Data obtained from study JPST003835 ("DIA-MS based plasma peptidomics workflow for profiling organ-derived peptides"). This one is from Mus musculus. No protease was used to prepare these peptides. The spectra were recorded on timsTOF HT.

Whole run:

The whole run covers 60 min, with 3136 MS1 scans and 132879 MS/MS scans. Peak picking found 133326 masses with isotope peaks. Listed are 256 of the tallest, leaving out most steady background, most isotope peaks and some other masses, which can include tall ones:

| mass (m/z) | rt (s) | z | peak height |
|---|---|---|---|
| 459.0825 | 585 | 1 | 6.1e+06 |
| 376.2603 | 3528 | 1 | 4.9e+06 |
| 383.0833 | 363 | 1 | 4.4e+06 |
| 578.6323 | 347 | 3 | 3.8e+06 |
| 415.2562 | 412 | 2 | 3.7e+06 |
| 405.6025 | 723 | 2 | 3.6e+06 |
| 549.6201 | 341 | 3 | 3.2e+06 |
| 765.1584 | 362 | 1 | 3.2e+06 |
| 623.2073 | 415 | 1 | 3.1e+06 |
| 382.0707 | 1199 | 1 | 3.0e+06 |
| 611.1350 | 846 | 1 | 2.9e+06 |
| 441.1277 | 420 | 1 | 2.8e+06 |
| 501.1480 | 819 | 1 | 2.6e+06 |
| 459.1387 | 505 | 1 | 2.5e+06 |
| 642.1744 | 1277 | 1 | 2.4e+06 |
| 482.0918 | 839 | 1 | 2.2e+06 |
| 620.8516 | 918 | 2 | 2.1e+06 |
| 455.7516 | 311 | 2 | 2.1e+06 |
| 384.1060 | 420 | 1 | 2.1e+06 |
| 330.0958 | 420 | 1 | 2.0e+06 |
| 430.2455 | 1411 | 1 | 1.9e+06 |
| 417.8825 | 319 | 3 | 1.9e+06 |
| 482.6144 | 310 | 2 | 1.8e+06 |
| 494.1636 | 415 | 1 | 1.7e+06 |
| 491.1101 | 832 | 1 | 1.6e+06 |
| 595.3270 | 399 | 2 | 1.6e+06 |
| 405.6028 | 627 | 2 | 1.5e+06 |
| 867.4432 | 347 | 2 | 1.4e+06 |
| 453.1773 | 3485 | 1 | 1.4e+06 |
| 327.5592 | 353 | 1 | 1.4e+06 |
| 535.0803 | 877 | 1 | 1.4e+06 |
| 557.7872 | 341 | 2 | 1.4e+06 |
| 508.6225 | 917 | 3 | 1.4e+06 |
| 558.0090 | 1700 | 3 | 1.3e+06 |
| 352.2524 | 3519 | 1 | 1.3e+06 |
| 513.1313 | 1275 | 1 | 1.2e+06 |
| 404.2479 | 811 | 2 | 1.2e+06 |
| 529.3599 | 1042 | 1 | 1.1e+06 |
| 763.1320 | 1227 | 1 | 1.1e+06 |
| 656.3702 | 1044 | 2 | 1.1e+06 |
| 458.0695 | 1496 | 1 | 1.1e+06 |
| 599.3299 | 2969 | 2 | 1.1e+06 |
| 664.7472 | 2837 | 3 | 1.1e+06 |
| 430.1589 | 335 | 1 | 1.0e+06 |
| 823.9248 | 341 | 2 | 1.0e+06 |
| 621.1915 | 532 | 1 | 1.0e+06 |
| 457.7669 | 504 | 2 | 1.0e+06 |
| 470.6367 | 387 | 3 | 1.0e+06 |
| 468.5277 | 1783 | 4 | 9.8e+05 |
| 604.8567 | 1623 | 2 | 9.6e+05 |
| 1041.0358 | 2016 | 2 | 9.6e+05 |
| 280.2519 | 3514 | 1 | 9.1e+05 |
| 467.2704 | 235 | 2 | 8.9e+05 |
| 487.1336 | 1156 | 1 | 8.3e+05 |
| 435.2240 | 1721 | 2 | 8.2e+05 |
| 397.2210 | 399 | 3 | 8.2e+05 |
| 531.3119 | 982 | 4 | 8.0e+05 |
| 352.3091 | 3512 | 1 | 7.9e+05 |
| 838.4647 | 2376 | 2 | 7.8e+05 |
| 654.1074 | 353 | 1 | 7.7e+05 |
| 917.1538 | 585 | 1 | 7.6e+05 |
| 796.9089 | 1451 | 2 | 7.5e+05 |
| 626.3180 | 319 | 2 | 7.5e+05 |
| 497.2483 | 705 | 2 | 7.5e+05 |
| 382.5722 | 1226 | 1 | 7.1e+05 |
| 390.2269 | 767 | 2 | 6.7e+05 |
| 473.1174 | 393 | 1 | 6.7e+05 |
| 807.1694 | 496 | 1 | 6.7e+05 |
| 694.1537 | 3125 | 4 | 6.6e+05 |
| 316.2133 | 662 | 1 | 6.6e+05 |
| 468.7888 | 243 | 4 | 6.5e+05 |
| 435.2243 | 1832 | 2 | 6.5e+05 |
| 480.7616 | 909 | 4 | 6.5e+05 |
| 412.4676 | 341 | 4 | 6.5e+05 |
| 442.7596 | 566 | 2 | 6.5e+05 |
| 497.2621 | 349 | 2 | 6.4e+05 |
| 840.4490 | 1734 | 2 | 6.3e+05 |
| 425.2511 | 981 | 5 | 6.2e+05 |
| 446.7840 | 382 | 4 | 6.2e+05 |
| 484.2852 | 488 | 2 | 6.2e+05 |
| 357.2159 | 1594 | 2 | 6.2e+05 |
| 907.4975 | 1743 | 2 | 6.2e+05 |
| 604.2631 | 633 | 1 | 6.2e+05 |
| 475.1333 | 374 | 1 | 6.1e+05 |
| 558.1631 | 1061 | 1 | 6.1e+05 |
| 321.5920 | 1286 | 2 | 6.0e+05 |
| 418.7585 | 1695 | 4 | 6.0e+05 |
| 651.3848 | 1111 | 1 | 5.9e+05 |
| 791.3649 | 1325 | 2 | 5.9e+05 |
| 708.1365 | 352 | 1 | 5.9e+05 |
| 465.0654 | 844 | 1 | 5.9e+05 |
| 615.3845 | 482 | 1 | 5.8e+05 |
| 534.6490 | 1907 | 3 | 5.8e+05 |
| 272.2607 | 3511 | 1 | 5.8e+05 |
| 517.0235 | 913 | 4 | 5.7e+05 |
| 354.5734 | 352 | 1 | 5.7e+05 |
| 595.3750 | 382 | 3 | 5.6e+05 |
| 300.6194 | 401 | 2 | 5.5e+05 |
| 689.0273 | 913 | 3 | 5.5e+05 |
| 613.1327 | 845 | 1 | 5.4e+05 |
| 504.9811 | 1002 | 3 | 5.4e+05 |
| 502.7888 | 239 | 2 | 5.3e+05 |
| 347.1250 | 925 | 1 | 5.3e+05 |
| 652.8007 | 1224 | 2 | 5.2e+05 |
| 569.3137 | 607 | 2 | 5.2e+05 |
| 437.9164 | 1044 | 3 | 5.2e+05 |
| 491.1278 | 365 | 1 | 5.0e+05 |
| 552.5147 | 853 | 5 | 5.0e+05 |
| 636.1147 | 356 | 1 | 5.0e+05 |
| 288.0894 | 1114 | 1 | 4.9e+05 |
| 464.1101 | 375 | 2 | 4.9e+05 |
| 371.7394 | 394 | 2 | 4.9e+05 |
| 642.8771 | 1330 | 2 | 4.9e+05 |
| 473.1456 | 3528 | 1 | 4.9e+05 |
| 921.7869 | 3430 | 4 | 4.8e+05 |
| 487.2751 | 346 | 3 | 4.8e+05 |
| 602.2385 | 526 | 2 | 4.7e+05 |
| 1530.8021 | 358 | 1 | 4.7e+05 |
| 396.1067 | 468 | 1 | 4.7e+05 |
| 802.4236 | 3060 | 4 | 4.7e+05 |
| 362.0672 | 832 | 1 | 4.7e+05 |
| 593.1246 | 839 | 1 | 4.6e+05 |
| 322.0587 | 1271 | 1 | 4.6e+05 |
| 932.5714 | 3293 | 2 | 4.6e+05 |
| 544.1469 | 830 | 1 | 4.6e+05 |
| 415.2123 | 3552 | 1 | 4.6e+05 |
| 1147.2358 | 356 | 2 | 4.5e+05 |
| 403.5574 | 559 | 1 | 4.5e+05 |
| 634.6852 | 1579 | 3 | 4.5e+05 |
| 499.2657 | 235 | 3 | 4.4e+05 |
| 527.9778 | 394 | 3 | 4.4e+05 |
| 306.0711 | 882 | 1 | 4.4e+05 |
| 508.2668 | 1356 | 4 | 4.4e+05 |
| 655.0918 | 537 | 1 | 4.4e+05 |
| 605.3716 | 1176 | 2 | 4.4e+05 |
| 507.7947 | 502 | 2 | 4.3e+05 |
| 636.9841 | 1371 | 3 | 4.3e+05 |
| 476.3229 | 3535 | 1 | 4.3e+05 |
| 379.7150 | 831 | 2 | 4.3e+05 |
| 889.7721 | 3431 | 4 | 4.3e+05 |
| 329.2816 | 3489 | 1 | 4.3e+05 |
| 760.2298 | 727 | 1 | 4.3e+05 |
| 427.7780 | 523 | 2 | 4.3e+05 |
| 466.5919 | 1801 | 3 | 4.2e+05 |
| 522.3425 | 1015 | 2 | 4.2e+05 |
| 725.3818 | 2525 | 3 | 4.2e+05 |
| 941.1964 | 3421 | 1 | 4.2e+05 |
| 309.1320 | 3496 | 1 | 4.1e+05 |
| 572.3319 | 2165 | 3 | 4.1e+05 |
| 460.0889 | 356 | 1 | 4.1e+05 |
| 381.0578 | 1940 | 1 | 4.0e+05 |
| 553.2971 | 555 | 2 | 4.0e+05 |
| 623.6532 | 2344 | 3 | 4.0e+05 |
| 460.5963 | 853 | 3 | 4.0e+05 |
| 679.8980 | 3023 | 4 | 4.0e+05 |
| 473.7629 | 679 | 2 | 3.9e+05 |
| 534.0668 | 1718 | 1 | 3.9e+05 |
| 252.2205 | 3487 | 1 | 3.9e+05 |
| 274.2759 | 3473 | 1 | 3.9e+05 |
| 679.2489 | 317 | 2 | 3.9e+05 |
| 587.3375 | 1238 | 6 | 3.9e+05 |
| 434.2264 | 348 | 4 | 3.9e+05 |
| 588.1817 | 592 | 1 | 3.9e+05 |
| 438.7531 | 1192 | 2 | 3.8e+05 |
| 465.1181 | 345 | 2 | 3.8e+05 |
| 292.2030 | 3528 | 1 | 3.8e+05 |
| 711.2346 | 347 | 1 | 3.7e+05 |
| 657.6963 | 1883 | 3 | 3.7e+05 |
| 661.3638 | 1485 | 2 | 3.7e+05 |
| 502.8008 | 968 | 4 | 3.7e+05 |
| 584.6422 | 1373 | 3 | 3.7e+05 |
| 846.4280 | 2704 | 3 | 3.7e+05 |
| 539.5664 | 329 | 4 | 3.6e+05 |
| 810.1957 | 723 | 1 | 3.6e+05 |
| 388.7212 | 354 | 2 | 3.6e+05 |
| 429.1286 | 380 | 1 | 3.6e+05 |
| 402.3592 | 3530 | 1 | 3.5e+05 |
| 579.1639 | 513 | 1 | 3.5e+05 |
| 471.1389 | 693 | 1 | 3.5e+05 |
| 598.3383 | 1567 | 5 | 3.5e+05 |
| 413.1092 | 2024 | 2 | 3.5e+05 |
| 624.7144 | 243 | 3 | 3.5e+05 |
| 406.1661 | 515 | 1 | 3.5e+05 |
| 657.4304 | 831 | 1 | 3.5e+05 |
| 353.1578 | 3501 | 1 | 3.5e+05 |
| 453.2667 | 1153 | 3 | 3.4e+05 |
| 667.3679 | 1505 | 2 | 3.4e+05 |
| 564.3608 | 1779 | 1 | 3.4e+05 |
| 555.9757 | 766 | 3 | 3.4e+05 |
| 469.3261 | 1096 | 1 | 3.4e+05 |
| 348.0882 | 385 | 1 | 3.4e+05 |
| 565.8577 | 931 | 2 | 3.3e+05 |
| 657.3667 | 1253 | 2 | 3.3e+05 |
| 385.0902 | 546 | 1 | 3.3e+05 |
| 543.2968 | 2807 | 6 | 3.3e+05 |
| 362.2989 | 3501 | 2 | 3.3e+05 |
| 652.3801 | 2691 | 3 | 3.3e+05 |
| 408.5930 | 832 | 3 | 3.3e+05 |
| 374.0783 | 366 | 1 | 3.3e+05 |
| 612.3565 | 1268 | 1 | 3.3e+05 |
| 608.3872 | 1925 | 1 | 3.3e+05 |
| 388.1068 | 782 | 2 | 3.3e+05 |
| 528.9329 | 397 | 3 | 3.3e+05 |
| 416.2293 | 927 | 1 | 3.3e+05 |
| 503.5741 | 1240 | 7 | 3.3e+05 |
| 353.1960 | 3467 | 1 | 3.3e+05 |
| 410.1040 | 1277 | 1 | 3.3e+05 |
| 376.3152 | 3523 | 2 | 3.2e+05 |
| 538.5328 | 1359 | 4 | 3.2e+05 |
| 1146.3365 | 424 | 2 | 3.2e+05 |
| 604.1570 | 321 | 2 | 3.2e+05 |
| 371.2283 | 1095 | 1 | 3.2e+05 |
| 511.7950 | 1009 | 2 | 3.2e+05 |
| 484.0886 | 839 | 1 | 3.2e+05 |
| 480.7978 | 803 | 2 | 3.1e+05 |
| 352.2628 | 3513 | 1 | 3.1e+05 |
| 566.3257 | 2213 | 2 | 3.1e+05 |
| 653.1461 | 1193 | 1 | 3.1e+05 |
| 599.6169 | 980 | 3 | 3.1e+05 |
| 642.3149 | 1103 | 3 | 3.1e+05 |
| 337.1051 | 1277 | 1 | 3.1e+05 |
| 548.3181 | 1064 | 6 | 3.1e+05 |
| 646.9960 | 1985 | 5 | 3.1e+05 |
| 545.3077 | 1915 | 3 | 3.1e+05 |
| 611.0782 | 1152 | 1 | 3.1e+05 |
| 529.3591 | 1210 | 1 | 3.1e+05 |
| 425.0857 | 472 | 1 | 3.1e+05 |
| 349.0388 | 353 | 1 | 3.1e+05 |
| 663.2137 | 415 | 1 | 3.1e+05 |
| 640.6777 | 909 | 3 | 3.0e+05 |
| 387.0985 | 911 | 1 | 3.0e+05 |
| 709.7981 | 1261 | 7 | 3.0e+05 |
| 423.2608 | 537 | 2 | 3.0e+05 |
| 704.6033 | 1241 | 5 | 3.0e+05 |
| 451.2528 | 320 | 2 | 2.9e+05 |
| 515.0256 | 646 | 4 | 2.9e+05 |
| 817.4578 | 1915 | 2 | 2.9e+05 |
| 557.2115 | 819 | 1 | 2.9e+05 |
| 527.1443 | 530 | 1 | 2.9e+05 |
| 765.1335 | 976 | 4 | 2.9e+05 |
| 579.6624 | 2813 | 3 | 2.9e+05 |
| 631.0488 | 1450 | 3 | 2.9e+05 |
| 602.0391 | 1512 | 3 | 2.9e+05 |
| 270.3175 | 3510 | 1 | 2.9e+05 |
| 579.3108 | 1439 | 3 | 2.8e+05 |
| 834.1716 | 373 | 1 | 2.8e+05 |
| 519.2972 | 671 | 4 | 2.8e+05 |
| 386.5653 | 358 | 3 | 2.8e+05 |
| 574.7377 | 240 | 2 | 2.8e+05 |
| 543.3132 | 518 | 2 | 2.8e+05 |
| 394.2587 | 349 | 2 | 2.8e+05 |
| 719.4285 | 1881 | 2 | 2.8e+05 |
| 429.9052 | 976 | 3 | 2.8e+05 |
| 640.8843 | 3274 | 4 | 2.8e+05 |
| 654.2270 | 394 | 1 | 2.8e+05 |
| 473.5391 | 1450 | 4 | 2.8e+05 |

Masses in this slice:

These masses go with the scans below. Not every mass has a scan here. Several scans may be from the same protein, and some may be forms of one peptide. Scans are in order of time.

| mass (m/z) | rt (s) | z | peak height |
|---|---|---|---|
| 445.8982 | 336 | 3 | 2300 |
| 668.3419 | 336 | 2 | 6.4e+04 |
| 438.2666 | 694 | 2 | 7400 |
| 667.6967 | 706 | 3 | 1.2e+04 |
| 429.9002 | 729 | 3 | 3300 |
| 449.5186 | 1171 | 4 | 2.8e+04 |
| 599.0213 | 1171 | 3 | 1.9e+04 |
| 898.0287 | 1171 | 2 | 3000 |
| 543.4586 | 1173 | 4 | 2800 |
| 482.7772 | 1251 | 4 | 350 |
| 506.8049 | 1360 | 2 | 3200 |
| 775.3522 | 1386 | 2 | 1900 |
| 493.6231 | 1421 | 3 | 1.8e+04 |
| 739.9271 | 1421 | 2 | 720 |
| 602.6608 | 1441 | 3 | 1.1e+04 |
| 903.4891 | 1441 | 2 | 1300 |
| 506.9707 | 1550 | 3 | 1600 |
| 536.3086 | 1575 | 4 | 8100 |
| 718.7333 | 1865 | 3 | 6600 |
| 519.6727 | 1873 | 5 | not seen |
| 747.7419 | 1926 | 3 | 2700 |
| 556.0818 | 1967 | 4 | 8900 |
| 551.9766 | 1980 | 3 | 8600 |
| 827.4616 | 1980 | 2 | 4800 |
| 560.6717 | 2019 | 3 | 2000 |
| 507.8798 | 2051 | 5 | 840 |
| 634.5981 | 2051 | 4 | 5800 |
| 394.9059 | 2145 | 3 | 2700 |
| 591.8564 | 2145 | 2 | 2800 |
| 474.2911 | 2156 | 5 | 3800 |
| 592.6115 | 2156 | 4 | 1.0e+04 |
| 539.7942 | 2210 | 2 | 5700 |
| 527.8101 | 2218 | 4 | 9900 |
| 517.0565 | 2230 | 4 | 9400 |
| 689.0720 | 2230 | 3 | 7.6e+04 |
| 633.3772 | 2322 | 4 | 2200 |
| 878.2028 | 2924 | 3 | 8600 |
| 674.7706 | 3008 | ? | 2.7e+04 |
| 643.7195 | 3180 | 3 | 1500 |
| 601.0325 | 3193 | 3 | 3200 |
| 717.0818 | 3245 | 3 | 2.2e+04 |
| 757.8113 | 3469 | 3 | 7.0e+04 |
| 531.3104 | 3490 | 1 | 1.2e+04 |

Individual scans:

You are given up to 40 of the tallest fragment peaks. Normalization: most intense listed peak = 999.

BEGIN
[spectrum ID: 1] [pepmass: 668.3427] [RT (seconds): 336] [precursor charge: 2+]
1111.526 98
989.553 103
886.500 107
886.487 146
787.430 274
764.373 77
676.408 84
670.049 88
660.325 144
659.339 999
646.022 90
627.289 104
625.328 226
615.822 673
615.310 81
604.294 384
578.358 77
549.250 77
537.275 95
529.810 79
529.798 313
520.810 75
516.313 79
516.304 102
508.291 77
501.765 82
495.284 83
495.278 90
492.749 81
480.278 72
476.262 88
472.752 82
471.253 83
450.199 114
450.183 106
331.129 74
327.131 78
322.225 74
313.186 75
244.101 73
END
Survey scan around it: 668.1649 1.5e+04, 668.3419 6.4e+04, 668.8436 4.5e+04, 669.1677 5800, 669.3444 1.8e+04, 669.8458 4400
Labelled peaks:
* 450.183 = y5
* 549.250 = y6
* 764.373 = y8
* 604.294 = y13++
* 313.186 = b3
* 471.253 = b5
* 659.339 = b7
* 787.430 = b8
* 886.500 = b9
* 529.798 = b11++
* 615.822 = b13++
* 331.129 = y4-H2O
* 660.325 = y7-NH3
Match: KPSASTSKVTAGDS
Chance of being right: 0.99
Also possible: -
Protein: Electrogenic aspartate/glutamate antiporter SLC25A13, mitochondrial (Slc25a13, Q9QXX4)

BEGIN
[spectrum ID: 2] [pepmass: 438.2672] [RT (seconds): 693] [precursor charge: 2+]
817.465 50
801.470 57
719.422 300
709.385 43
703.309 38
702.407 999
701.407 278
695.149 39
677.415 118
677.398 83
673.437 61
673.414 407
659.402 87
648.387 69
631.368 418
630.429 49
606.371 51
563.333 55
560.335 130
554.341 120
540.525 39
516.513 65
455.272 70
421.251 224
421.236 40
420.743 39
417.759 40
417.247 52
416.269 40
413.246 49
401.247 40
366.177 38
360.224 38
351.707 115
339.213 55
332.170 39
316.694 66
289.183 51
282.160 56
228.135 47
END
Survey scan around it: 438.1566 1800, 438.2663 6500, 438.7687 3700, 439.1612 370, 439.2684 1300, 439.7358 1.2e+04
Labelled peaks:
* 421.251 = y3
* 289.183 = y4++
* 648.387 = y5
* 719.422 = y6
* 360.224 = y6++
* 228.135 = b3
* 455.272 = b5
* 554.341 = b6
* 701.407 = b7
* 560.335 = y4-NH3
* 631.368 = y5-NH3
* 702.407 = y6-NH3
* 351.707 = y6-NH3++
* 801.470 = y7-NH3
* 401.247 = y7-NH3++
* 673.414 = a7
Match: GVAARVFR
Chance of being right: 0.99
Also possible: -
Protein: Electrogenic aspartate/glutamate antiporter SLC25A13, mitochondrial (Slc25a13, Q9QXX4)

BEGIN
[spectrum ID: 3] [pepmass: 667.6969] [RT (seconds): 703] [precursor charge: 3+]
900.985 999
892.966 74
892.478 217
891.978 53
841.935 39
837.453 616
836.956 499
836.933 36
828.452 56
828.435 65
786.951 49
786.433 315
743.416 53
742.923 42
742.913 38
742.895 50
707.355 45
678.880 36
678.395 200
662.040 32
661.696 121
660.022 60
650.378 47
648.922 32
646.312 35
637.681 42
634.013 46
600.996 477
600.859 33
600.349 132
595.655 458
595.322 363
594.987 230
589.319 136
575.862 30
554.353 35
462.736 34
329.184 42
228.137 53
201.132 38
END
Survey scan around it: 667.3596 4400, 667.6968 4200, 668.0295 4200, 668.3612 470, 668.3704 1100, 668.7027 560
Labelled peaks:
* 600.349 = y11++
* 678.395 = y13++
* 742.913 = y14++
* 786.433 = y15++
* 836.956 = y16++
* 900.985 = y17++
* 600.996 = y17+++
* 634.013 = y18+++
* 329.184 = b3
* 646.312 = b6
* 828.435 = y16-NH3++
* 891.978 = y17-H2O++
* 892.478 = y17-NH3++
* 661.696 = precursor-H2O+++
* 228.137 = int. VQ
* 743.416 = y14++ isotope
* 837.453 = y16++ isotope
Match: TVQTSEGVRPTAASEARLK
Chance of being right: 0.90
Also possible: -
Protein: AFG1-like ATPase (Afg1l, Q3V384)

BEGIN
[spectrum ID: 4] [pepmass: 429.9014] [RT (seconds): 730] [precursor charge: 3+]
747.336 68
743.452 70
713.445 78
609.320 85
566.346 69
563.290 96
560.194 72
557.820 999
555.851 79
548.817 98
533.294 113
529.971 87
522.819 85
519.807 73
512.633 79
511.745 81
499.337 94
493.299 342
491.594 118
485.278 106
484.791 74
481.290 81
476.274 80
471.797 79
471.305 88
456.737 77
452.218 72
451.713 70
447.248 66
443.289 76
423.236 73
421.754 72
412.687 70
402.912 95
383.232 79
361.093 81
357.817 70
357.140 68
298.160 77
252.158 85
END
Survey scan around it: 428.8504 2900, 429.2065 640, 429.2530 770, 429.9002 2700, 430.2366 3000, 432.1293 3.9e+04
Labelled peaks:
* 493.299 = y8++
* 557.820 = y9++
* 484.791 = y8-NH3++
* 548.817 = y9-H2O++
Match: [+42.0106]-MEARDKQVLR
Chance of being right: 0.60
Also possible: -
Protein: Death domain-containing protein CRADD (Cradd, O88843), if the peptide is right

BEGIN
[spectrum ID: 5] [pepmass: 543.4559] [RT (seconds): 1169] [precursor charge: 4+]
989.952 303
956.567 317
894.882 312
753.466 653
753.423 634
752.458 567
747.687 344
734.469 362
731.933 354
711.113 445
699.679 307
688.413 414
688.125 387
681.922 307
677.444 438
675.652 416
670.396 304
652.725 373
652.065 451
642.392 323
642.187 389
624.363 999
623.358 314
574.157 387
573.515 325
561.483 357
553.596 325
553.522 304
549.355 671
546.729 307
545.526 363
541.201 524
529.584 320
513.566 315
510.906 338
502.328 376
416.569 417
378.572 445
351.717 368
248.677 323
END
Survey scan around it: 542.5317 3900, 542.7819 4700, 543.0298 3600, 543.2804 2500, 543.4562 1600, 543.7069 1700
Labelled peaks: nothing assigned
Match: none found

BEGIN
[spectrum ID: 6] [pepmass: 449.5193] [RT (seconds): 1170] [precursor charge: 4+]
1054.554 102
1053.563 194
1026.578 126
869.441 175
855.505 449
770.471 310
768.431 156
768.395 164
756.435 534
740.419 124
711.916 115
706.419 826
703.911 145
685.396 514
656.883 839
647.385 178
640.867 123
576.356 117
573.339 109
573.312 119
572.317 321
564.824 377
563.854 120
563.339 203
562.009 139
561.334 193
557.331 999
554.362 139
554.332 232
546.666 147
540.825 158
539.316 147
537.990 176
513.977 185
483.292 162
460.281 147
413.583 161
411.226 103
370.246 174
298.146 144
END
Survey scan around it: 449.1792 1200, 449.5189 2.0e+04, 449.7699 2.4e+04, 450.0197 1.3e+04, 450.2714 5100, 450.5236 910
Labelled peaks:
* 460.281 = y4
* 557.331 = y5
* 564.824 = y10++
* 656.883 = y12++
* 706.419 = y13++
* 770.471 = y14++
* 513.977 = y14+++
* 561.334 = y16+++
* 483.292 = b5
* 554.332 = b6
* 413.583 = b12+++
* 703.911 = b14++
* 768.431 = b15++
* 539.316 = y5-H2O
* 370.246 = int. AAKV
* 411.226 = int. PAEL
Match: [+42.0106]-AAAKVALTKRADPAELK
Chance of being right: 0.99
Also possible: -
Protein: Electrogenic aspartate/glutamate antiporter SLC25A13, mitochondrial (Slc25a13, Q9QXX4)

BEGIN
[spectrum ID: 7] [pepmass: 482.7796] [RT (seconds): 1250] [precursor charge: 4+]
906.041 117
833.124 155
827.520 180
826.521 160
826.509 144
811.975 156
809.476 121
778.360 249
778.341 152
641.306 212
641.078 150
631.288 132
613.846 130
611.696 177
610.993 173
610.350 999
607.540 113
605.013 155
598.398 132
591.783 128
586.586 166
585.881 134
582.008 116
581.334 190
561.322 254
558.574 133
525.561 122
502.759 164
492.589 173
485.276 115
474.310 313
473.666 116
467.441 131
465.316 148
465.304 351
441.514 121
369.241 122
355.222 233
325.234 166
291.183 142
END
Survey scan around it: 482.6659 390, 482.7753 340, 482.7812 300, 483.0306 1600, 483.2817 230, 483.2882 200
Labelled peaks:
* 641.306 = y5
* 778.360 = y6
* 581.334 = y14+++
* 610.350 = y15+++
* 826.509 = b7
* 809.476 = b7-NH3
Match: VSLERKLVPKHGDRFF
Chance of being right: 0.90
Also possible: -
Protein: Arylamine N-acetyltransferase 2 (Nat2, P50295)

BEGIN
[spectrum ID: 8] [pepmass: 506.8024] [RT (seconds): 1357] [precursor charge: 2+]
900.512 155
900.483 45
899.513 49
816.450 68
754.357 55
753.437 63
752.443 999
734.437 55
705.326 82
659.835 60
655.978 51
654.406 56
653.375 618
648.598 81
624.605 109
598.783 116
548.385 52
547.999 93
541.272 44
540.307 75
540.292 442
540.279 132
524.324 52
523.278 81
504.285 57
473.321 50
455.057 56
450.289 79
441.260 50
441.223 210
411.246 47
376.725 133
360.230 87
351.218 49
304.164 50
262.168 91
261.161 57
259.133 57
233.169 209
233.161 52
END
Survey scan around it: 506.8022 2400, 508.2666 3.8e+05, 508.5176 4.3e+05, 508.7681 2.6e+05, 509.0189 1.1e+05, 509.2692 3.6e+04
Labelled peaks:
* 304.164 = y2
* 441.223 = y3
* 540.292 = y4
* 653.375 = y5
* 752.443 = y6
* 376.725 = y6++
* 899.513 = y7
* 261.161 = b2
* 360.230 = b3
* 473.321 = b4
* 734.437 = y6-H2O
* 441.260 = y7-H2O++
* 233.169 = a2
Match: LFVLVHRE
Chance of being right: 0.99
Also possible: -
Protein: Signal peptidase complex catalytic subunit SEC11A (Sec11a, Q9R0P6)

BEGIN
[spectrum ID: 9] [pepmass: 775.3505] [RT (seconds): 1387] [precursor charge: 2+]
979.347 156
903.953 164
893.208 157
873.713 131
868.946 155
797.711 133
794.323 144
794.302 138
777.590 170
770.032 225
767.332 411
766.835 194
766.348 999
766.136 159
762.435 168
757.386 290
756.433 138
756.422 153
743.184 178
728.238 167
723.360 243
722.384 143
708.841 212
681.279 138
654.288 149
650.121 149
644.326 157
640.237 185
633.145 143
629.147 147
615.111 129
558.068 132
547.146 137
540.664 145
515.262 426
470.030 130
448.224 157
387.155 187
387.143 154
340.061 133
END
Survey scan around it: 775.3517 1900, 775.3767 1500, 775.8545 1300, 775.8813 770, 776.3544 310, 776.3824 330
Labelled peaks:
* 515.262 = y5
* 387.155 = b3
* 794.302 = b6
* 766.348 = precursor-H2O++
* 766.835 = precursor-NH3++
Match: QEEMEFIQRGGPE
Chance of being right: 0.90
Also possible: -
Protein: Alpha-ketoglutarate dehydrogenase component 4 (Kgd4, Q9CQX8)

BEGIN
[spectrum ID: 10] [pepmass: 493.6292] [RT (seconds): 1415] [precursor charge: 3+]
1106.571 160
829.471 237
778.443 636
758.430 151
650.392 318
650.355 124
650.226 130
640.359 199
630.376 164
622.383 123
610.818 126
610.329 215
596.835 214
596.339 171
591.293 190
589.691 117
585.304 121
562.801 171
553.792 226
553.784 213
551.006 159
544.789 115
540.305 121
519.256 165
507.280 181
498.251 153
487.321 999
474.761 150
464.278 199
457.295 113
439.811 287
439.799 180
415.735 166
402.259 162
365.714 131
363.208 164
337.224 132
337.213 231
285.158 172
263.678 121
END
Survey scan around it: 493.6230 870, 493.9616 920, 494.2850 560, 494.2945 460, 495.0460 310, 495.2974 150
Labelled peaks:
* 487.321 = y5
* 650.392 = y6
* 778.443 = y8
* 640.359 = y12++
* 457.295 = b4
* 758.430 = b7
* 829.471 = b8
* 1106.571 = b11
* 553.792 = b11++
* 610.329 = b12++
* 544.789 = b11-H2O++
Match: AKRTPFGAYGGLLK
Chance of being right: 0.90
Also possible: -
Protein: 3-ketoacyl-CoA thiolase, mitochondrial (Acaa2, Q8BWT1)

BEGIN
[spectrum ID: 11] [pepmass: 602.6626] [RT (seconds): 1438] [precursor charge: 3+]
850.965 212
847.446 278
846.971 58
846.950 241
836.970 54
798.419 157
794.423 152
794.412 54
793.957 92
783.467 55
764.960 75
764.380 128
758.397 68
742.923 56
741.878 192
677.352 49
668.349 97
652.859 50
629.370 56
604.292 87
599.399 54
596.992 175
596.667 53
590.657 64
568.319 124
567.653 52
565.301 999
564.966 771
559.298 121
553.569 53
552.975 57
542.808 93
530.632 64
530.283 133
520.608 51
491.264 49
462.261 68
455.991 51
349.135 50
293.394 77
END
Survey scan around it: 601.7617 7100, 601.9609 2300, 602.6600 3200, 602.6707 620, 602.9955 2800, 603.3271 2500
Compared with scan 1, this peptide measures about 470.30 Da heavier. Recurring here: that scan's y8 and y13++. Shifted by that mass, divided by the ion's charge: that scan's b3 to 783.467 (b7 here), b13++ to 850.965 (b17++ here).
Labelled peaks:
* 349.135 = y4
* 677.352 = y7
* 764.380 = y8
* 604.292 = y13++
* 668.349 = y14++
* 741.878 = y15++
* 798.419 = y16++
* 846.950 = y17++
* 564.966 = y17+++
* 599.399 = b5
* 783.467 = b7
* 629.370 = b12++
* 850.965 = b17++
* 596.667 = precursor-H2O+++
* 596.992 = precursor-NH3+++
* 565.301 = y17+++ isotope
* 847.446 = y17++ isotope
Match: LPLFKPSASTSKVTAGDS
Chance of being right: 0.99
Also possible: -
Protein: Electrogenic aspartate/glutamate antiporter SLC25A13, mitochondrial (Slc25a13, Q9QXX4)

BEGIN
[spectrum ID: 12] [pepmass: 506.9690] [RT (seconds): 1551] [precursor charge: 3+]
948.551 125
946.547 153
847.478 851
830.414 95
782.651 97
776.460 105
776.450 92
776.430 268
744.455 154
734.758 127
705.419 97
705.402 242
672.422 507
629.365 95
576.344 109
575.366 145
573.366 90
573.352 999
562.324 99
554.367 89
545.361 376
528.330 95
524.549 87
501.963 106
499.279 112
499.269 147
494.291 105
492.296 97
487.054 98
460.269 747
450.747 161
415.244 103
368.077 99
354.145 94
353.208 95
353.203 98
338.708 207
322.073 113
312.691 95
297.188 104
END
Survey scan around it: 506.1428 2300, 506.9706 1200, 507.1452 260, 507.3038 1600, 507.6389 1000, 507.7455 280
Labelled peaks:
* 705.402 = y6
* 353.208 = y6++
* 776.450 = y7
* 847.478 = y8
* 946.547 = y9
* 460.269 = b4
* 573.352 = b5
* 672.422 = b6
* 415.244 = y8-H2O++
* 545.361 = a5
Match: RGVFIVAAKRTPFG
Chance of being right: 0.90
Also possible: -
Protein: 3-ketoacyl-CoA thiolase, mitochondrial (Acaa2, Q8BWT1)

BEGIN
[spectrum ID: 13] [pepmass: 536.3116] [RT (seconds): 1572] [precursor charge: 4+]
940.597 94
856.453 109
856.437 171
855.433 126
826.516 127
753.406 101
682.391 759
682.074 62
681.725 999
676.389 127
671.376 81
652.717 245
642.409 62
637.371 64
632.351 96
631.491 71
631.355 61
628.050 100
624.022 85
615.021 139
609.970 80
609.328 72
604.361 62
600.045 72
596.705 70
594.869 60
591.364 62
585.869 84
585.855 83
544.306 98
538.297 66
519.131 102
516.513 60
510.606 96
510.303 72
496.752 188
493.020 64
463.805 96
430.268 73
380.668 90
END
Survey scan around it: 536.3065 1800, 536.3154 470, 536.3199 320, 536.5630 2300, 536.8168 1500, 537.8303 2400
Relative to scan 7, the neutral mass is about 214.13 Da heavier. Shared peaks include scan 7's b7. Shifted by that mass, divided by the ion's charge: that scan's y5 to 855.433 (y7 here), y14+++ to 652.717 (y16+++ here), y15+++ to 681.725 (y17+++ here).
Labelled peaks:
* 855.433 = y7
* 496.752 = y8++
* 609.328 = y10++
* 615.021 = y15+++
* 652.717 = y16+++
* 681.725 = y17+++
* 826.516 = b7
* 637.371 = b16+++
Match: VSLERKLVPKHGDRFFTI
Chance of being right: 0.90
Also possible: -
Protein: Arylamine N-acetyltransferase 2 (Nat2, P50295)

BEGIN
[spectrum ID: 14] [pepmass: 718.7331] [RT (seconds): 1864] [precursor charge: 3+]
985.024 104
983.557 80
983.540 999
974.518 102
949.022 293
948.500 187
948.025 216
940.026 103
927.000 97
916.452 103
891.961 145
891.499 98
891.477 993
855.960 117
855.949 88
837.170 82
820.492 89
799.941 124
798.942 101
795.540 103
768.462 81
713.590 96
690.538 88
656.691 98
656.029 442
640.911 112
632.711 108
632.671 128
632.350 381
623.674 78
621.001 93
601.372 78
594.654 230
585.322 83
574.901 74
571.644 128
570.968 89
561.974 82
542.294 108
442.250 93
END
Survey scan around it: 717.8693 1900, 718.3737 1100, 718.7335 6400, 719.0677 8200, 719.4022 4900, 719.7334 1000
Labelled peaks:
* 768.462 = b7
* 442.250 = b8++
* 798.942 = b15++
* 855.960 = b17++
* 891.477 = b18++
* 948.025 = b19++
* 983.540 = b20++
* 855.949 = y18-NH3++
Match: VQKALDLDPSKTNVSGGAIALG
Chance of being right: 0.90
Also possible: -
Protein: 3-ketoacyl-CoA thiolase, mitochondrial (Acaa2, Q8BWT1)

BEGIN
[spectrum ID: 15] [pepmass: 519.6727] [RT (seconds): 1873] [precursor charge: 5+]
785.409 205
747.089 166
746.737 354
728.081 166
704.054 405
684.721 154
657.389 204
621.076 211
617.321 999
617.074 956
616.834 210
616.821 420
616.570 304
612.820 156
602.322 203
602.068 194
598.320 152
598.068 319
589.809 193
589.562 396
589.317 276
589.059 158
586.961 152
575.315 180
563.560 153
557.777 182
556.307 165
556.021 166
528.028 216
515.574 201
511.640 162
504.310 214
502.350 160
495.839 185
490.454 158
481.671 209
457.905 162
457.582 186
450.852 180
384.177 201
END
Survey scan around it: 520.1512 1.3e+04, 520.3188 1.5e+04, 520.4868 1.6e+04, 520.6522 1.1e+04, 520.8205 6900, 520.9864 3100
Labelled peaks: nothing assigned
Match: no confident match

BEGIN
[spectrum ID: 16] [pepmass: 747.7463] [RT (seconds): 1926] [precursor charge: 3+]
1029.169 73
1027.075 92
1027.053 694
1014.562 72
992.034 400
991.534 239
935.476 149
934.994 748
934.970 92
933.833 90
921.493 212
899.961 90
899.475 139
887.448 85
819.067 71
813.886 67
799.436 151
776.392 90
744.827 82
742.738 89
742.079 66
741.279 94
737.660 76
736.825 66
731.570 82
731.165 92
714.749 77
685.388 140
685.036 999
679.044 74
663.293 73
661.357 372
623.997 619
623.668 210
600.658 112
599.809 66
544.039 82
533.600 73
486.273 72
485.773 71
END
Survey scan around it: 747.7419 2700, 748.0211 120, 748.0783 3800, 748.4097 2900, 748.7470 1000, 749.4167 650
Compared with scan 14, the neutral mass is about 87.04 Da heavier. Moved by the same mass, divided by the ion's charge: scan 14's b17++ to 899.475 (b18++ here), b18++ to 934.994 (b19++ here), b19++ to 991.534 (b20++ here), b20++ to 1027.053 (b21++ here).
Labelled peaks:
* 899.475 = b18++
* 934.994 = b19++
* 991.534 = b20++
* 1027.053 = b21++
* 992.034 = b20++ isotope
Match: SVQKALDLDPSKTNVSGGAIALG
Chance of being right: 0.60
Also possible: -
Protein: 3-ketoacyl-CoA thiolase, mitochondrial (Acaa2, Q8BWT1), if the peptide is right

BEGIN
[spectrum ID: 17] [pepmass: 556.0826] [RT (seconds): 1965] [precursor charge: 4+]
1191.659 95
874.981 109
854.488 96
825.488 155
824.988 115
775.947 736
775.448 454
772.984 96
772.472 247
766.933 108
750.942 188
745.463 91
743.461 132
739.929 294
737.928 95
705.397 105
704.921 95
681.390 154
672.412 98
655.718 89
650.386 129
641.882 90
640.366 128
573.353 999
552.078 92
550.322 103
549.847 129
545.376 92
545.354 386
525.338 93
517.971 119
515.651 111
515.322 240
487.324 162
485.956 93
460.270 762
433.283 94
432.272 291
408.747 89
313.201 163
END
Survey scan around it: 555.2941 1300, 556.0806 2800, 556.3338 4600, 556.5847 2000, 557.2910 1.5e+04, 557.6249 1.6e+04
Compared with scan 12, this peptide measures about 702.42 Da heavier. Shared peaks include scan 12's b4, b5 and b6.
Labelled peaks:
* 487.324 = y5
* 650.386 = y6
* 640.366 = y12++
* 739.929 = y14++
* 775.448 = y15++
* 824.988 = y16++
* 550.322 = y16+++
* 313.201 = b3
* 460.270 = b4
* 573.353 = b5
* 672.412 = b6
* 743.461 = b7
* 549.847 = b10++
* 750.942 = b14++
* 766.933 = y15-NH3++
* 432.272 = a4
* 545.354 = a5
* 775.947 = y15++ isotope
* 825.488 = y16++ isotope
Match: RGVFIVAAKRTPFGAYGGLLK
Chance of being right: 0.99
Also possible: -
Protein: 3-ketoacyl-CoA thiolase, mitochondrial (Acaa2, Q8BWT1)

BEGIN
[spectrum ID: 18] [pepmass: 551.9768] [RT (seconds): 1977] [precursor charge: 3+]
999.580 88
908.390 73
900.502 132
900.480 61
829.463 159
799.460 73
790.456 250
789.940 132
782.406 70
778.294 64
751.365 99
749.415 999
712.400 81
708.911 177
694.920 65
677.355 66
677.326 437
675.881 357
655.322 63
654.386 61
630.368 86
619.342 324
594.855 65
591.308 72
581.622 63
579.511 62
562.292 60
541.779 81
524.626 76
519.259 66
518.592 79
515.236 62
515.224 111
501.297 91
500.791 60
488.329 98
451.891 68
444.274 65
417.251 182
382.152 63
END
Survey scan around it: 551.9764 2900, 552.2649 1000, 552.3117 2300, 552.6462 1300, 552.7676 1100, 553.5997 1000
Labelled peaks:
* 619.342 = y12++
* 675.881 = y13++
* 749.415 = y14++
* 417.251 = b4
* 789.940 = b15++
Match: GVFIVAAKRTPFGAYG
Chance of being right: 0.90
Also possible: -
Protein: 3-ketoacyl-CoA thiolase, mitochondrial (Acaa2, Q8BWT1)

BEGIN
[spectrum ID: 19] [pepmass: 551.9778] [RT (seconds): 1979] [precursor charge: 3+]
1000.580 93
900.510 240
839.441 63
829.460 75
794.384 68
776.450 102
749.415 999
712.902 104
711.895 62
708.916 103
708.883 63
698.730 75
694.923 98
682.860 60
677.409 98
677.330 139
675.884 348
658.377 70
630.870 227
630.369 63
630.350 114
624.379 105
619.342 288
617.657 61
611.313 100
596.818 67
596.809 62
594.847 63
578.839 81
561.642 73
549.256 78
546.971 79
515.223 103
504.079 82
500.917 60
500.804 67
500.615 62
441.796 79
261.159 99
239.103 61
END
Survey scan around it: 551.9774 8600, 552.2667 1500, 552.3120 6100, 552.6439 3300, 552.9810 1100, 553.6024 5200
Same precursor as scan 18 and at about the same time. The peaks in common include scan 18's y12++, y13++ and y14++.
Labelled peaks:
* 239.103 = y2
* 619.342 = y12++
* 675.884 = y13++
* 749.415 = y14++
Match: GVFIVAAKRTPFGAYG
Chance of being right: 0.90
Also possible: -
Protein: 3-ketoacyl-CoA thiolase, mitochondrial (Acaa2, Q8BWT1)

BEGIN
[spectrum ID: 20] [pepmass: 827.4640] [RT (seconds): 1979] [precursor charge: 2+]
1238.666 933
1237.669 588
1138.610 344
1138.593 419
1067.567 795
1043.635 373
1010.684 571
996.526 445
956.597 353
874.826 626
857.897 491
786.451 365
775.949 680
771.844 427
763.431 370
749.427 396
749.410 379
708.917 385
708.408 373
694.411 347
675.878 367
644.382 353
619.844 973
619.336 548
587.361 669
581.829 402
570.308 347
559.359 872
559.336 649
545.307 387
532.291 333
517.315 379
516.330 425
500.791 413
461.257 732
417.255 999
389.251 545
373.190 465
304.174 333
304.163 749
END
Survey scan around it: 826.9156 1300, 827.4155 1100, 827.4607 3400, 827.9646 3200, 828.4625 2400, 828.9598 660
Same neutral mass as scan 19, in a different charge state and at about the same time. Recurring here: scan 19's y12++, y13++ and y14++.
Labelled peaks:
* 996.526 = y9
* 1067.567 = y10
* 1138.593 = y11
* 1237.669 = y12
* 619.336 = y12++
* 675.878 = y13++
* 749.410 = y14++
* 304.163 = b3
* 417.255 = b4
* 587.361 = b6
* 1043.635 = b10
* 644.382 = b12++
* 708.408 = b14++
* 559.359 = a6
* 373.190 = int. PFGA
Match: GVFIVAAKRTPFGAYG
Chance of being right: 0.99
Also possible: -
Protein: 3-ketoacyl-CoA thiolase, mitochondrial (Acaa2, Q8BWT1)

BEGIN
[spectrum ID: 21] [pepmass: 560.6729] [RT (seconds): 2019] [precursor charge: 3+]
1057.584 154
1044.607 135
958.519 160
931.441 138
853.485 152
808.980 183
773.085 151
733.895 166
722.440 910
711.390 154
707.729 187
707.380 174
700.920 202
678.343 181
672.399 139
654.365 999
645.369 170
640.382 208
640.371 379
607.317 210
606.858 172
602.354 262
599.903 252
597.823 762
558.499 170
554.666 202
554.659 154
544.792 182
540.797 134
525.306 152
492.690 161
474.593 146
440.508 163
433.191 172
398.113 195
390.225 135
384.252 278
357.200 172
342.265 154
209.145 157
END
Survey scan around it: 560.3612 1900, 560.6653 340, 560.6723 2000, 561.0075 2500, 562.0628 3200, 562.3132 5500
Labelled peaks:
* 722.440 = y13++
* 540.797 = b10++
* 597.823 = b11++
* 654.365 = b12++
* 606.858 = y11-NH3++
* 645.369 = b12-H2O++
* 554.666 = precursor-H2O+++
Match: HVTLPRFGATNIILK
Chance of being right: 0.90
Also possible: -
Protein: Acyl-CoA:lysophosphatidylglycerol acyltransferase 1 (Lpgat1, Q91YX5)

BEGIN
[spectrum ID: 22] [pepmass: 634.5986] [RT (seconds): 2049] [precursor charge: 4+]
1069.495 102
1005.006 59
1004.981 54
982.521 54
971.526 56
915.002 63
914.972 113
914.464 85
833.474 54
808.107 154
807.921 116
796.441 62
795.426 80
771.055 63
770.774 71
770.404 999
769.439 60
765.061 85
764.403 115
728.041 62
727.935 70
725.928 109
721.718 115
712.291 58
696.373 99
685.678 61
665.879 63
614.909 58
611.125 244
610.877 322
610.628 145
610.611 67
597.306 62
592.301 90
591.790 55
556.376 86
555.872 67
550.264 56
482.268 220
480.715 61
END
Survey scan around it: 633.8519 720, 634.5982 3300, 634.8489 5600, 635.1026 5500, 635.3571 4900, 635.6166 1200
Labelled peaks:
* 482.268 = y4
* 597.306 = y5
* 696.373 = y6
* 795.426 = y7
* 725.928 = y13++
* 769.439 = y14++
* 833.474 = y15++
* 770.404 = y20+++
* 808.107 = y21+++
* 591.790 = b10++
Match: IIFEEHTQSPIFLGKVVDPTHK
Chance of being right: 0.90
Also possible: -
Protein: Alpha-1-antitrypsin 1-1 (Serpina1a, P07758)

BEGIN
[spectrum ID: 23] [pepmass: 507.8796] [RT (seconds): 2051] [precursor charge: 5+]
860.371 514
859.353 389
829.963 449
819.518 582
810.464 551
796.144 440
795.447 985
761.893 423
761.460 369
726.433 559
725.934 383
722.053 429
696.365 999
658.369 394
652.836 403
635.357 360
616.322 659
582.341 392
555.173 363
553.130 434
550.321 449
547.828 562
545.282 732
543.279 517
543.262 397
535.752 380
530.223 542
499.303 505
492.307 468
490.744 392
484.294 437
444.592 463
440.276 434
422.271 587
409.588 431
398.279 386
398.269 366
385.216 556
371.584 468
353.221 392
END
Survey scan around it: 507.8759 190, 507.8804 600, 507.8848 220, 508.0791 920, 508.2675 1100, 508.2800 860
Labelled peaks:
* 385.216 = y3
* 696.365 = y6
* 795.447 = y7
* 725.934 = y13++
* 484.294 = y13+++
* 635.357 = y17+++
* 543.262 = b9++
* 490.744 = b8-H2O++
* 398.279 = int. LGKV
* 726.433 = y13++ isotope
Match: IIFEEHTQSPIFLGKVVDPTHK
Chance of being right: 0.60
Also possible: -
Protein: Alpha-1-antitrypsin 1-1 (Serpina1a, P07758), if the peptide is right

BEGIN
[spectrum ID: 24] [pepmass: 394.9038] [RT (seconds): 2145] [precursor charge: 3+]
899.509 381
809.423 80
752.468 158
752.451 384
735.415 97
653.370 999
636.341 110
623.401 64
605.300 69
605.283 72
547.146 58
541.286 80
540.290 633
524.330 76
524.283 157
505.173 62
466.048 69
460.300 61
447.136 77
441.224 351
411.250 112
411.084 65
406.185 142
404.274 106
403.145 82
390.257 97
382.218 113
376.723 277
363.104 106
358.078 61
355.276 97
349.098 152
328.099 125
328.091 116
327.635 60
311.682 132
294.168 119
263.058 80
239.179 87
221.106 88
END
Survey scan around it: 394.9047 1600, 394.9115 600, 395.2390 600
Compared with scan 8, the neutral mass is about 170.10 Da heavier. Recurring here: that scan's y3, y4, y5, y6, y6++ and y7.
Labelled peaks:
* 441.224 = y3
* 540.290 = y4
* 653.370 = y5
* 752.451 = y6
* 376.723 = y6++
* 899.509 = y7
* 636.341 = y5-NH3
* 735.415 = y6-NH3
* 294.168 = int. HR
Match: LGLFVLVHRE
Chance of being right: 0.99
Also possible: -
Protein: Signal peptidase complex catalytic subunit SEC11A (Sec11a, Q9R0P6)

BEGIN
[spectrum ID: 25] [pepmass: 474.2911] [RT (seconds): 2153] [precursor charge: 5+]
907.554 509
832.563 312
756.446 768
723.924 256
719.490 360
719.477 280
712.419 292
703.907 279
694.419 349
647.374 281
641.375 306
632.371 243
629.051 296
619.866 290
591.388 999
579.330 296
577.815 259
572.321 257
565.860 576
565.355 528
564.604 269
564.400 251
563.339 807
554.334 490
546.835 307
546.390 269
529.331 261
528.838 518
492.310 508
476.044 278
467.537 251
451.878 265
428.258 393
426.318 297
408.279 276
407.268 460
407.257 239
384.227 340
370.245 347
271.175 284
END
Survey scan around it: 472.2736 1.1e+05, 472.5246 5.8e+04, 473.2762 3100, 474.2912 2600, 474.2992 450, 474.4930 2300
Labelled peaks:
* 407.268 = y3
* 591.388 = y5
* 719.477 = y6
* 832.563 = y7
* 565.355 = y10++
* 907.554 = y16++
* 629.051 = y17+++
* 384.227 = b4
* 554.334 = b6
* 619.866 = b12++
* 703.907 = b14++
* 408.279 = y7-NH3++
* 271.175 = int. AAK
* 370.245 = int. AAKV
* 565.860 = y10++ isotope
Match: [+42.0106]-AAAKVALTKRADPAELKAIFLK
Chance of being right: 0.90
Also possible: -
Protein: Electrogenic aspartate/glutamate antiporter SLC25A13, mitochondrial (Slc25a13, Q9QXX4)

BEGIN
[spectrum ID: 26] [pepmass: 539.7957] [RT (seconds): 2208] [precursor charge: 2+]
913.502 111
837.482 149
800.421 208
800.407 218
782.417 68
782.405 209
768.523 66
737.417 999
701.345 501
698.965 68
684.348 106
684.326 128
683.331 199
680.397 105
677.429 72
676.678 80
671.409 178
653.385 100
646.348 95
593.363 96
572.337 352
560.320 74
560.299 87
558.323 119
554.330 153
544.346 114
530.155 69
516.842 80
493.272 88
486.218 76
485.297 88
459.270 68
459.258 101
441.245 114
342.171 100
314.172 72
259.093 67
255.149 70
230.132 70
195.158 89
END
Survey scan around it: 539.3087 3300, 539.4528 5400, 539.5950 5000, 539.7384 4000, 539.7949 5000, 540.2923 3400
Labelled peaks:
* 593.363 = y5
* 680.397 = y6
* 737.417 = y7
* 342.171 = b3
* 486.218 = b5
* 701.345 = b7
* 800.421 = b8
* 913.502 = b9
* 683.331 = b7-H2O
* 684.326 = b7-NH3
* 782.405 = b8-H2O
* 314.172 = a3
Match: [+42.0106]-AEVGSKSVLF
Chance of being right: 0.99
Also possible: -
Protein: Low molecular weight phosphotyrosine protein phosphatase (Acp1, Q9D358)

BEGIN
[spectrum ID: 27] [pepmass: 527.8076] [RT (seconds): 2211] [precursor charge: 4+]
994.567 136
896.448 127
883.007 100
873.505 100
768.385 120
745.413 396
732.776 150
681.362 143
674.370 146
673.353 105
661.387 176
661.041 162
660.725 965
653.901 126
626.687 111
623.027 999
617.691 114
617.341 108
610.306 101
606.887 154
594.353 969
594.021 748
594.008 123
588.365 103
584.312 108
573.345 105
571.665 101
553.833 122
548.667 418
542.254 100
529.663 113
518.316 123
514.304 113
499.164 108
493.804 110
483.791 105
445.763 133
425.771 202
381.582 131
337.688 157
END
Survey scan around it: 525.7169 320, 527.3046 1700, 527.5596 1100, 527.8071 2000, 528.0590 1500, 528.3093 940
Labelled peaks:
* 674.370 = y5
* 337.688 = y5++
* 745.413 = y6
* 873.505 = y7
* 493.804 = y8++
* 606.887 = y10++
* 594.021 = y16+++
* 623.027 = y17+++
* 660.725 = y18+++
* 896.448 = b10
* 594.353 = y16+++ isotope
Match: GALSPGRAADLLLKAFKSRH
Chance of being right: 0.90
Also possible: -
Protein: Methylmalonic aciduria type A homolog, mitochondrial (Mmaa, Q8C7H1)

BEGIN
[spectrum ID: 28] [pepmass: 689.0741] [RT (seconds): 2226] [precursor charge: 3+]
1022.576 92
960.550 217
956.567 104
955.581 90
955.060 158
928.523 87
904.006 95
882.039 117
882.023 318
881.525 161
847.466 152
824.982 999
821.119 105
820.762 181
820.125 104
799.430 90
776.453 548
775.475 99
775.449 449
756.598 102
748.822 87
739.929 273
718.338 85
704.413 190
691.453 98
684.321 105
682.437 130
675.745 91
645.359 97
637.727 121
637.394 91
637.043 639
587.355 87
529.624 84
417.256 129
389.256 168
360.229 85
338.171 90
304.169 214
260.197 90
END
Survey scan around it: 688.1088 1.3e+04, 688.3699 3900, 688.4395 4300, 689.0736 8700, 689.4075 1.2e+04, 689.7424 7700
Compared with scan 17, this peptide measures about 156.10 Da lighter. Recurring here: that scan's y14++, y15++ and y16++. Moved by the same mass: that scan's b4 to 304.169 (b3 here), b5 to 417.256 (b4 here), b7 to 587.355 (b6 here).
Labelled peaks:
* 260.197 = y2
* 1022.576 = y10
* 704.413 = y13++
* 739.929 = y14++
* 775.449 = y15++
* 824.982 = y16++
* 881.525 = y17++
* 955.060 = y18++
* 637.043 = y18+++
* 304.169 = b3
* 417.256 = b4
* 587.355 = b6
* 389.256 = a4
* 360.229 = int. VFI
* 882.023 = y17++ isotope
Match: GVFIVAAKRTPFGAYGGLLK
Chance of being right: 0.90
Also possible: -
Protein: 3-ketoacyl-CoA thiolase, mitochondrial (Acaa2, Q8BWT1)

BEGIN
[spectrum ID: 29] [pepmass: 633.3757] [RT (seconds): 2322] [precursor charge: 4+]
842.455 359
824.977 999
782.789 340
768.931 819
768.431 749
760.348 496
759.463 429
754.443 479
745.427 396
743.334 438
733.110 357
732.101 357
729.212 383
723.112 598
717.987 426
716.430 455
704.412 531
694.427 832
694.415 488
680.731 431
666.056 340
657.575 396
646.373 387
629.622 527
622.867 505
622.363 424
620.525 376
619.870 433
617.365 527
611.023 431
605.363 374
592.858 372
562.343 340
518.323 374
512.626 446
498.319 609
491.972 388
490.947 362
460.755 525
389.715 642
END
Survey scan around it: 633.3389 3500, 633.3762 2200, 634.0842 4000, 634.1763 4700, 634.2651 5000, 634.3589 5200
Labelled peaks:
* 754.443 = y6
* 498.319 = y8++
* 716.430 = y19+++
* 782.789 = y21+++
* 562.343 = b11++
* 619.870 = b12++
* 768.431 = b15++
* 512.626 = b15+++
* 824.977 = b16++
* 518.323 = b10-NH3++
* 768.931 = b15++ isotope
Match: [+42.0106]-AAAKVALTKRADPAELKAIFLKY
Chance of being right: 0.60
Also possible: -
Protein: Electrogenic aspartate/glutamate antiporter SLC25A13, mitochondrial (Slc25a13, Q9QXX4), if the peptide is right

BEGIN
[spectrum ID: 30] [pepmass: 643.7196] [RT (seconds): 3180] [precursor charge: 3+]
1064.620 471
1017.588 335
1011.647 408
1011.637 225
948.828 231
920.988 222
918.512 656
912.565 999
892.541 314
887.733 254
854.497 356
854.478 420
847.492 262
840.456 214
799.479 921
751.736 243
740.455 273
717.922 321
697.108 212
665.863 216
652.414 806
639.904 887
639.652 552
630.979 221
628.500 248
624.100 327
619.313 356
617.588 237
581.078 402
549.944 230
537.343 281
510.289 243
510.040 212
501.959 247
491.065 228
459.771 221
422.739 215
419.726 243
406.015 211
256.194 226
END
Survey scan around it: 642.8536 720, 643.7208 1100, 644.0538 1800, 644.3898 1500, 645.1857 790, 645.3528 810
Labelled peaks:
* 847.492 = y8
* 918.512 = y9
* 1017.588 = y10
* 652.414 = b6
* 799.479 = b7
* 912.565 = b8
* 1011.637 = b9
Match: [+42.0106]-ALLRGVFIVAAKRTPFGA
Chance of being right: 0.90
Also possible: -
Protein: 3-ketoacyl-CoA thiolase, mitochondrial (Acaa2, Q8BWT1)

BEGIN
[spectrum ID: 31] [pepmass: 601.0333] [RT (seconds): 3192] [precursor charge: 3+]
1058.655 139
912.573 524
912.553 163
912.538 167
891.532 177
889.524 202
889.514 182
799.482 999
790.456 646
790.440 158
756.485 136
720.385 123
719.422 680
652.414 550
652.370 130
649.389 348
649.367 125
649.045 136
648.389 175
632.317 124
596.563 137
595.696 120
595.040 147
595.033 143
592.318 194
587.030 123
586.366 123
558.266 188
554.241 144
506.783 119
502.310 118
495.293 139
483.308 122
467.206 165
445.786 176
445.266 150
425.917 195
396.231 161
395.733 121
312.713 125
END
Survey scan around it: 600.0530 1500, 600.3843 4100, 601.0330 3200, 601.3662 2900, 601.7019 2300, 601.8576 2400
Relative to scan 30, this peptide measures about 128.06 Da lighter. Recurring here: scan 30's b6, b7 and b8. Moved by the same mass: that scan's y8 to 719.422 (y6 here), y9 to 790.456 (y7 here), y10 to 889.524 (y8 here).
Labelled peaks:
* 648.389 = y5
* 719.422 = y6
* 790.456 = y7
* 395.733 = y7++
* 889.524 = y8
* 445.266 = y8++
* 652.414 = b6
* 799.482 = b7
* 912.573 = b8
* 595.033 = precursor-H2O+++
* 483.308 = int. KRTP
Match: [+42.0106]-ALLRGVFIVAAKRTPF
Chance of being right: 0.90
Also possible: -
Protein: 3-ketoacyl-CoA thiolase, mitochondrial (Acaa2, Q8BWT1)

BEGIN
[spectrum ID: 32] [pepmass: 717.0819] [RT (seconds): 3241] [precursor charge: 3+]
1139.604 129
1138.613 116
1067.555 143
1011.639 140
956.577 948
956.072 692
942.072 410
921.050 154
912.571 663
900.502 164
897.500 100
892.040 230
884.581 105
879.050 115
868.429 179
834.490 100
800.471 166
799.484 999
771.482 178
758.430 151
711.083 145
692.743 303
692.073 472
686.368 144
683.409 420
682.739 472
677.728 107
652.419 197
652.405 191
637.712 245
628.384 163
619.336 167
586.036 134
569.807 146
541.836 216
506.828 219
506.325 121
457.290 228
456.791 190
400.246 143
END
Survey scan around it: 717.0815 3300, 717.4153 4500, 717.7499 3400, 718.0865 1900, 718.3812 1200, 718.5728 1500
Relative to scan 30, the neutral mass is about 220.09 Da heavier. Recurring here: that scan's b6, b7, b8 and b9. Moved by the same mass: that scan's y8 to 1067.555 (y10 here), y9 to 1138.613 (y11 here).
Labelled peaks:
* 868.429 = y8
* 1067.555 = y10
* 1138.613 = y11
* 569.807 = y11++
* 619.336 = y12++
* 652.419 = b6
* 799.484 = b7
* 400.246 = b7++
* 912.571 = b8
* 456.791 = b8++
* 1011.639 = b9
* 506.325 = b9++
* 541.836 = b10++
* 892.040 = b16++
* 956.072 = b18++
* 711.083 = precursor-H2O+++
* 457.290 = int. AKRT
* 956.577 = b18++ isotope
Match: [+42.0106]-ALLRGVFIVAAKRTPFGAYG
Chance of being right: 0.90
Also possible: -
Protein: 3-ketoacyl-CoA thiolase, mitochondrial (Acaa2, Q8BWT1)

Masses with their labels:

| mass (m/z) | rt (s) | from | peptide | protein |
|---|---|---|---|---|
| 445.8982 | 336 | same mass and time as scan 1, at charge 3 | KPSASTSKVTAGDS | Slc25a13 |
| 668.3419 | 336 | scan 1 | KPSASTSKVTAGDS | Slc25a13 |
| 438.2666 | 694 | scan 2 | GVAARVFR | Slc25a13 |
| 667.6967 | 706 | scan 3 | TVQTSEGVRPTAASEARLK | Afg1l |
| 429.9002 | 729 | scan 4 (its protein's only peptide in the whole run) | [+42.0106]-MEARDKQVLR (uncertain) | Cradd, if the peptide is right (rests on one peptide) |
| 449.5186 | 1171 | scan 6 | [+42.0106]-AAAKVALTKRADPAELK | Slc25a13 |
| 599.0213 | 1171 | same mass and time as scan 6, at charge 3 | [+42.0106]-AAAKVALTKRADPAELK | Slc25a13 |
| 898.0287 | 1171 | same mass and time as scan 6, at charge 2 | [+42.0106]-AAAKVALTKRADPAELK | Slc25a13 |
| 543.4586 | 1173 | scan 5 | no label | - |
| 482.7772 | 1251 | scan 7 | VSLERKLVPKHGDRFF | Nat2 |
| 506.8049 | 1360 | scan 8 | LFVLVHRE | Sec11a |
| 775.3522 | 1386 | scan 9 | QEEMEFIQRGGPE | Kgd4 |
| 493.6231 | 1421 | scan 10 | AKRTPFGAYGGLLK | Acaa2 |
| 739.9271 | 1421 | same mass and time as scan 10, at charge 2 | AKRTPFGAYGGLLK | Acaa2 |
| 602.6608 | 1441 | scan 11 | LPLFKPSASTSKVTAGDS | Slc25a13 |
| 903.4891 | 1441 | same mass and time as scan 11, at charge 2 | LPLFKPSASTSKVTAGDS | Slc25a13 |
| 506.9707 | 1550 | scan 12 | RGVFIVAAKRTPFG | Acaa2 |
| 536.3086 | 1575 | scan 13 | VSLERKLVPKHGDRFFTI | Nat2 |
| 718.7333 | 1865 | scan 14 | VQKALDLDPSKTNVSGGAIALG | Acaa2 |
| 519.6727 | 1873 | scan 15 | no label | - |
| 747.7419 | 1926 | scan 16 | SVQKALDLDPSKTNVSGGAIALG (uncertain) | Acaa2, if the peptide is right |
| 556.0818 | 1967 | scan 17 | RGVFIVAAKRTPFGAYGGLLK | Acaa2 |
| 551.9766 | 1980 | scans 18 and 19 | GVFIVAAKRTPFGAYG | Acaa2 |
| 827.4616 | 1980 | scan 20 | GVFIVAAKRTPFGAYG | Acaa2 |
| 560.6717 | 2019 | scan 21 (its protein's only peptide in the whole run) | HVTLPRFGATNIILK | Lpgat1 (rests on one peptide) |
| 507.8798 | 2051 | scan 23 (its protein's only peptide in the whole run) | IIFEEHTQSPIFLGKVVDPTHK (uncertain) | Serpina1a, if the peptide is right (rests on one peptide) |
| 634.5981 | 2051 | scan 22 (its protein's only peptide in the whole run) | IIFEEHTQSPIFLGKVVDPTHK | Serpina1a (rests on one peptide) |
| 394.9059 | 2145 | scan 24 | LGLFVLVHRE | Sec11a |
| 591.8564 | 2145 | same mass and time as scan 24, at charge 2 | LGLFVLVHRE | Sec11a |
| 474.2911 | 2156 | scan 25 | [+42.0106]-AAAKVALTKRADPAELKAIFLK | Slc25a13 |
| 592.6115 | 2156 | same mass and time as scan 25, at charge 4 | [+42.0106]-AAAKVALTKRADPAELKAIFLK | Slc25a13 |
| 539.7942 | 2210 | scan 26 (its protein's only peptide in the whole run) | [+42.0106]-AEVGSKSVLF | Acp1 (rests on one peptide) |
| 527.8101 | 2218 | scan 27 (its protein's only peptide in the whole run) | GALSPGRAADLLLKAFKSRH | Mmaa (rests on one peptide) |
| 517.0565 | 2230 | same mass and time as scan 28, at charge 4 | GVFIVAAKRTPFGAYGGLLK | Acaa2 |
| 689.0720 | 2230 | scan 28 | GVFIVAAKRTPFGAYGGLLK | Acaa2 |
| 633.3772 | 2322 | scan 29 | [+42.0106]-AAAKVALTKRADPAELKAIFLKY (uncertain) | Slc25a13, if the peptide is right |
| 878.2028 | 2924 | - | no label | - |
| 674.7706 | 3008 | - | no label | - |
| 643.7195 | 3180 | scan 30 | [+42.0106]-ALLRGVFIVAAKRTPFGA | Acaa2 |
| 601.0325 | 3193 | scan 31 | [+42.0106]-ALLRGVFIVAAKRTPF | Acaa2 |
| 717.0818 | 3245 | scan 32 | [+42.0106]-ALLRGVFIVAAKRTPFGAYG | Acaa2 |
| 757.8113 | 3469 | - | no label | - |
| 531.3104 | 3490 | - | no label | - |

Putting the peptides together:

- Scans 1, 2, 6, 11 and 25: 5 peptides of Electrogenic aspartate/glutamate antiporter SLC25A13, mitochondrial (Slc25a13, Q9QXX4). These scans cover residues 2-23, 582-589 and 659-676 of its 676 residues. Scan 29 may belong here too.
- Scans 7 and 13: 2 peptides of Arylamine N-acetyltransferase 2 (Nat2, P50295). These scans cover residues 273-290 of its 290 residues.
- Scans 8 and 24: 2 peptides of Signal peptidase complex catalytic subunit SEC11A (Sec11a, Q9R0P6). These scans cover residues 170-179 of its 179 residues.
- Scans 10, 12, 14, 17, 18, 19, 20, 28, 30, 31 and 32: 9 peptides of 3-ketoacyl-CoA thiolase, mitochondrial (Acaa2, Q8BWT1). These scans cover residues 2-25 and 330-351 of its 397 residues. Scan 16 may belong here too.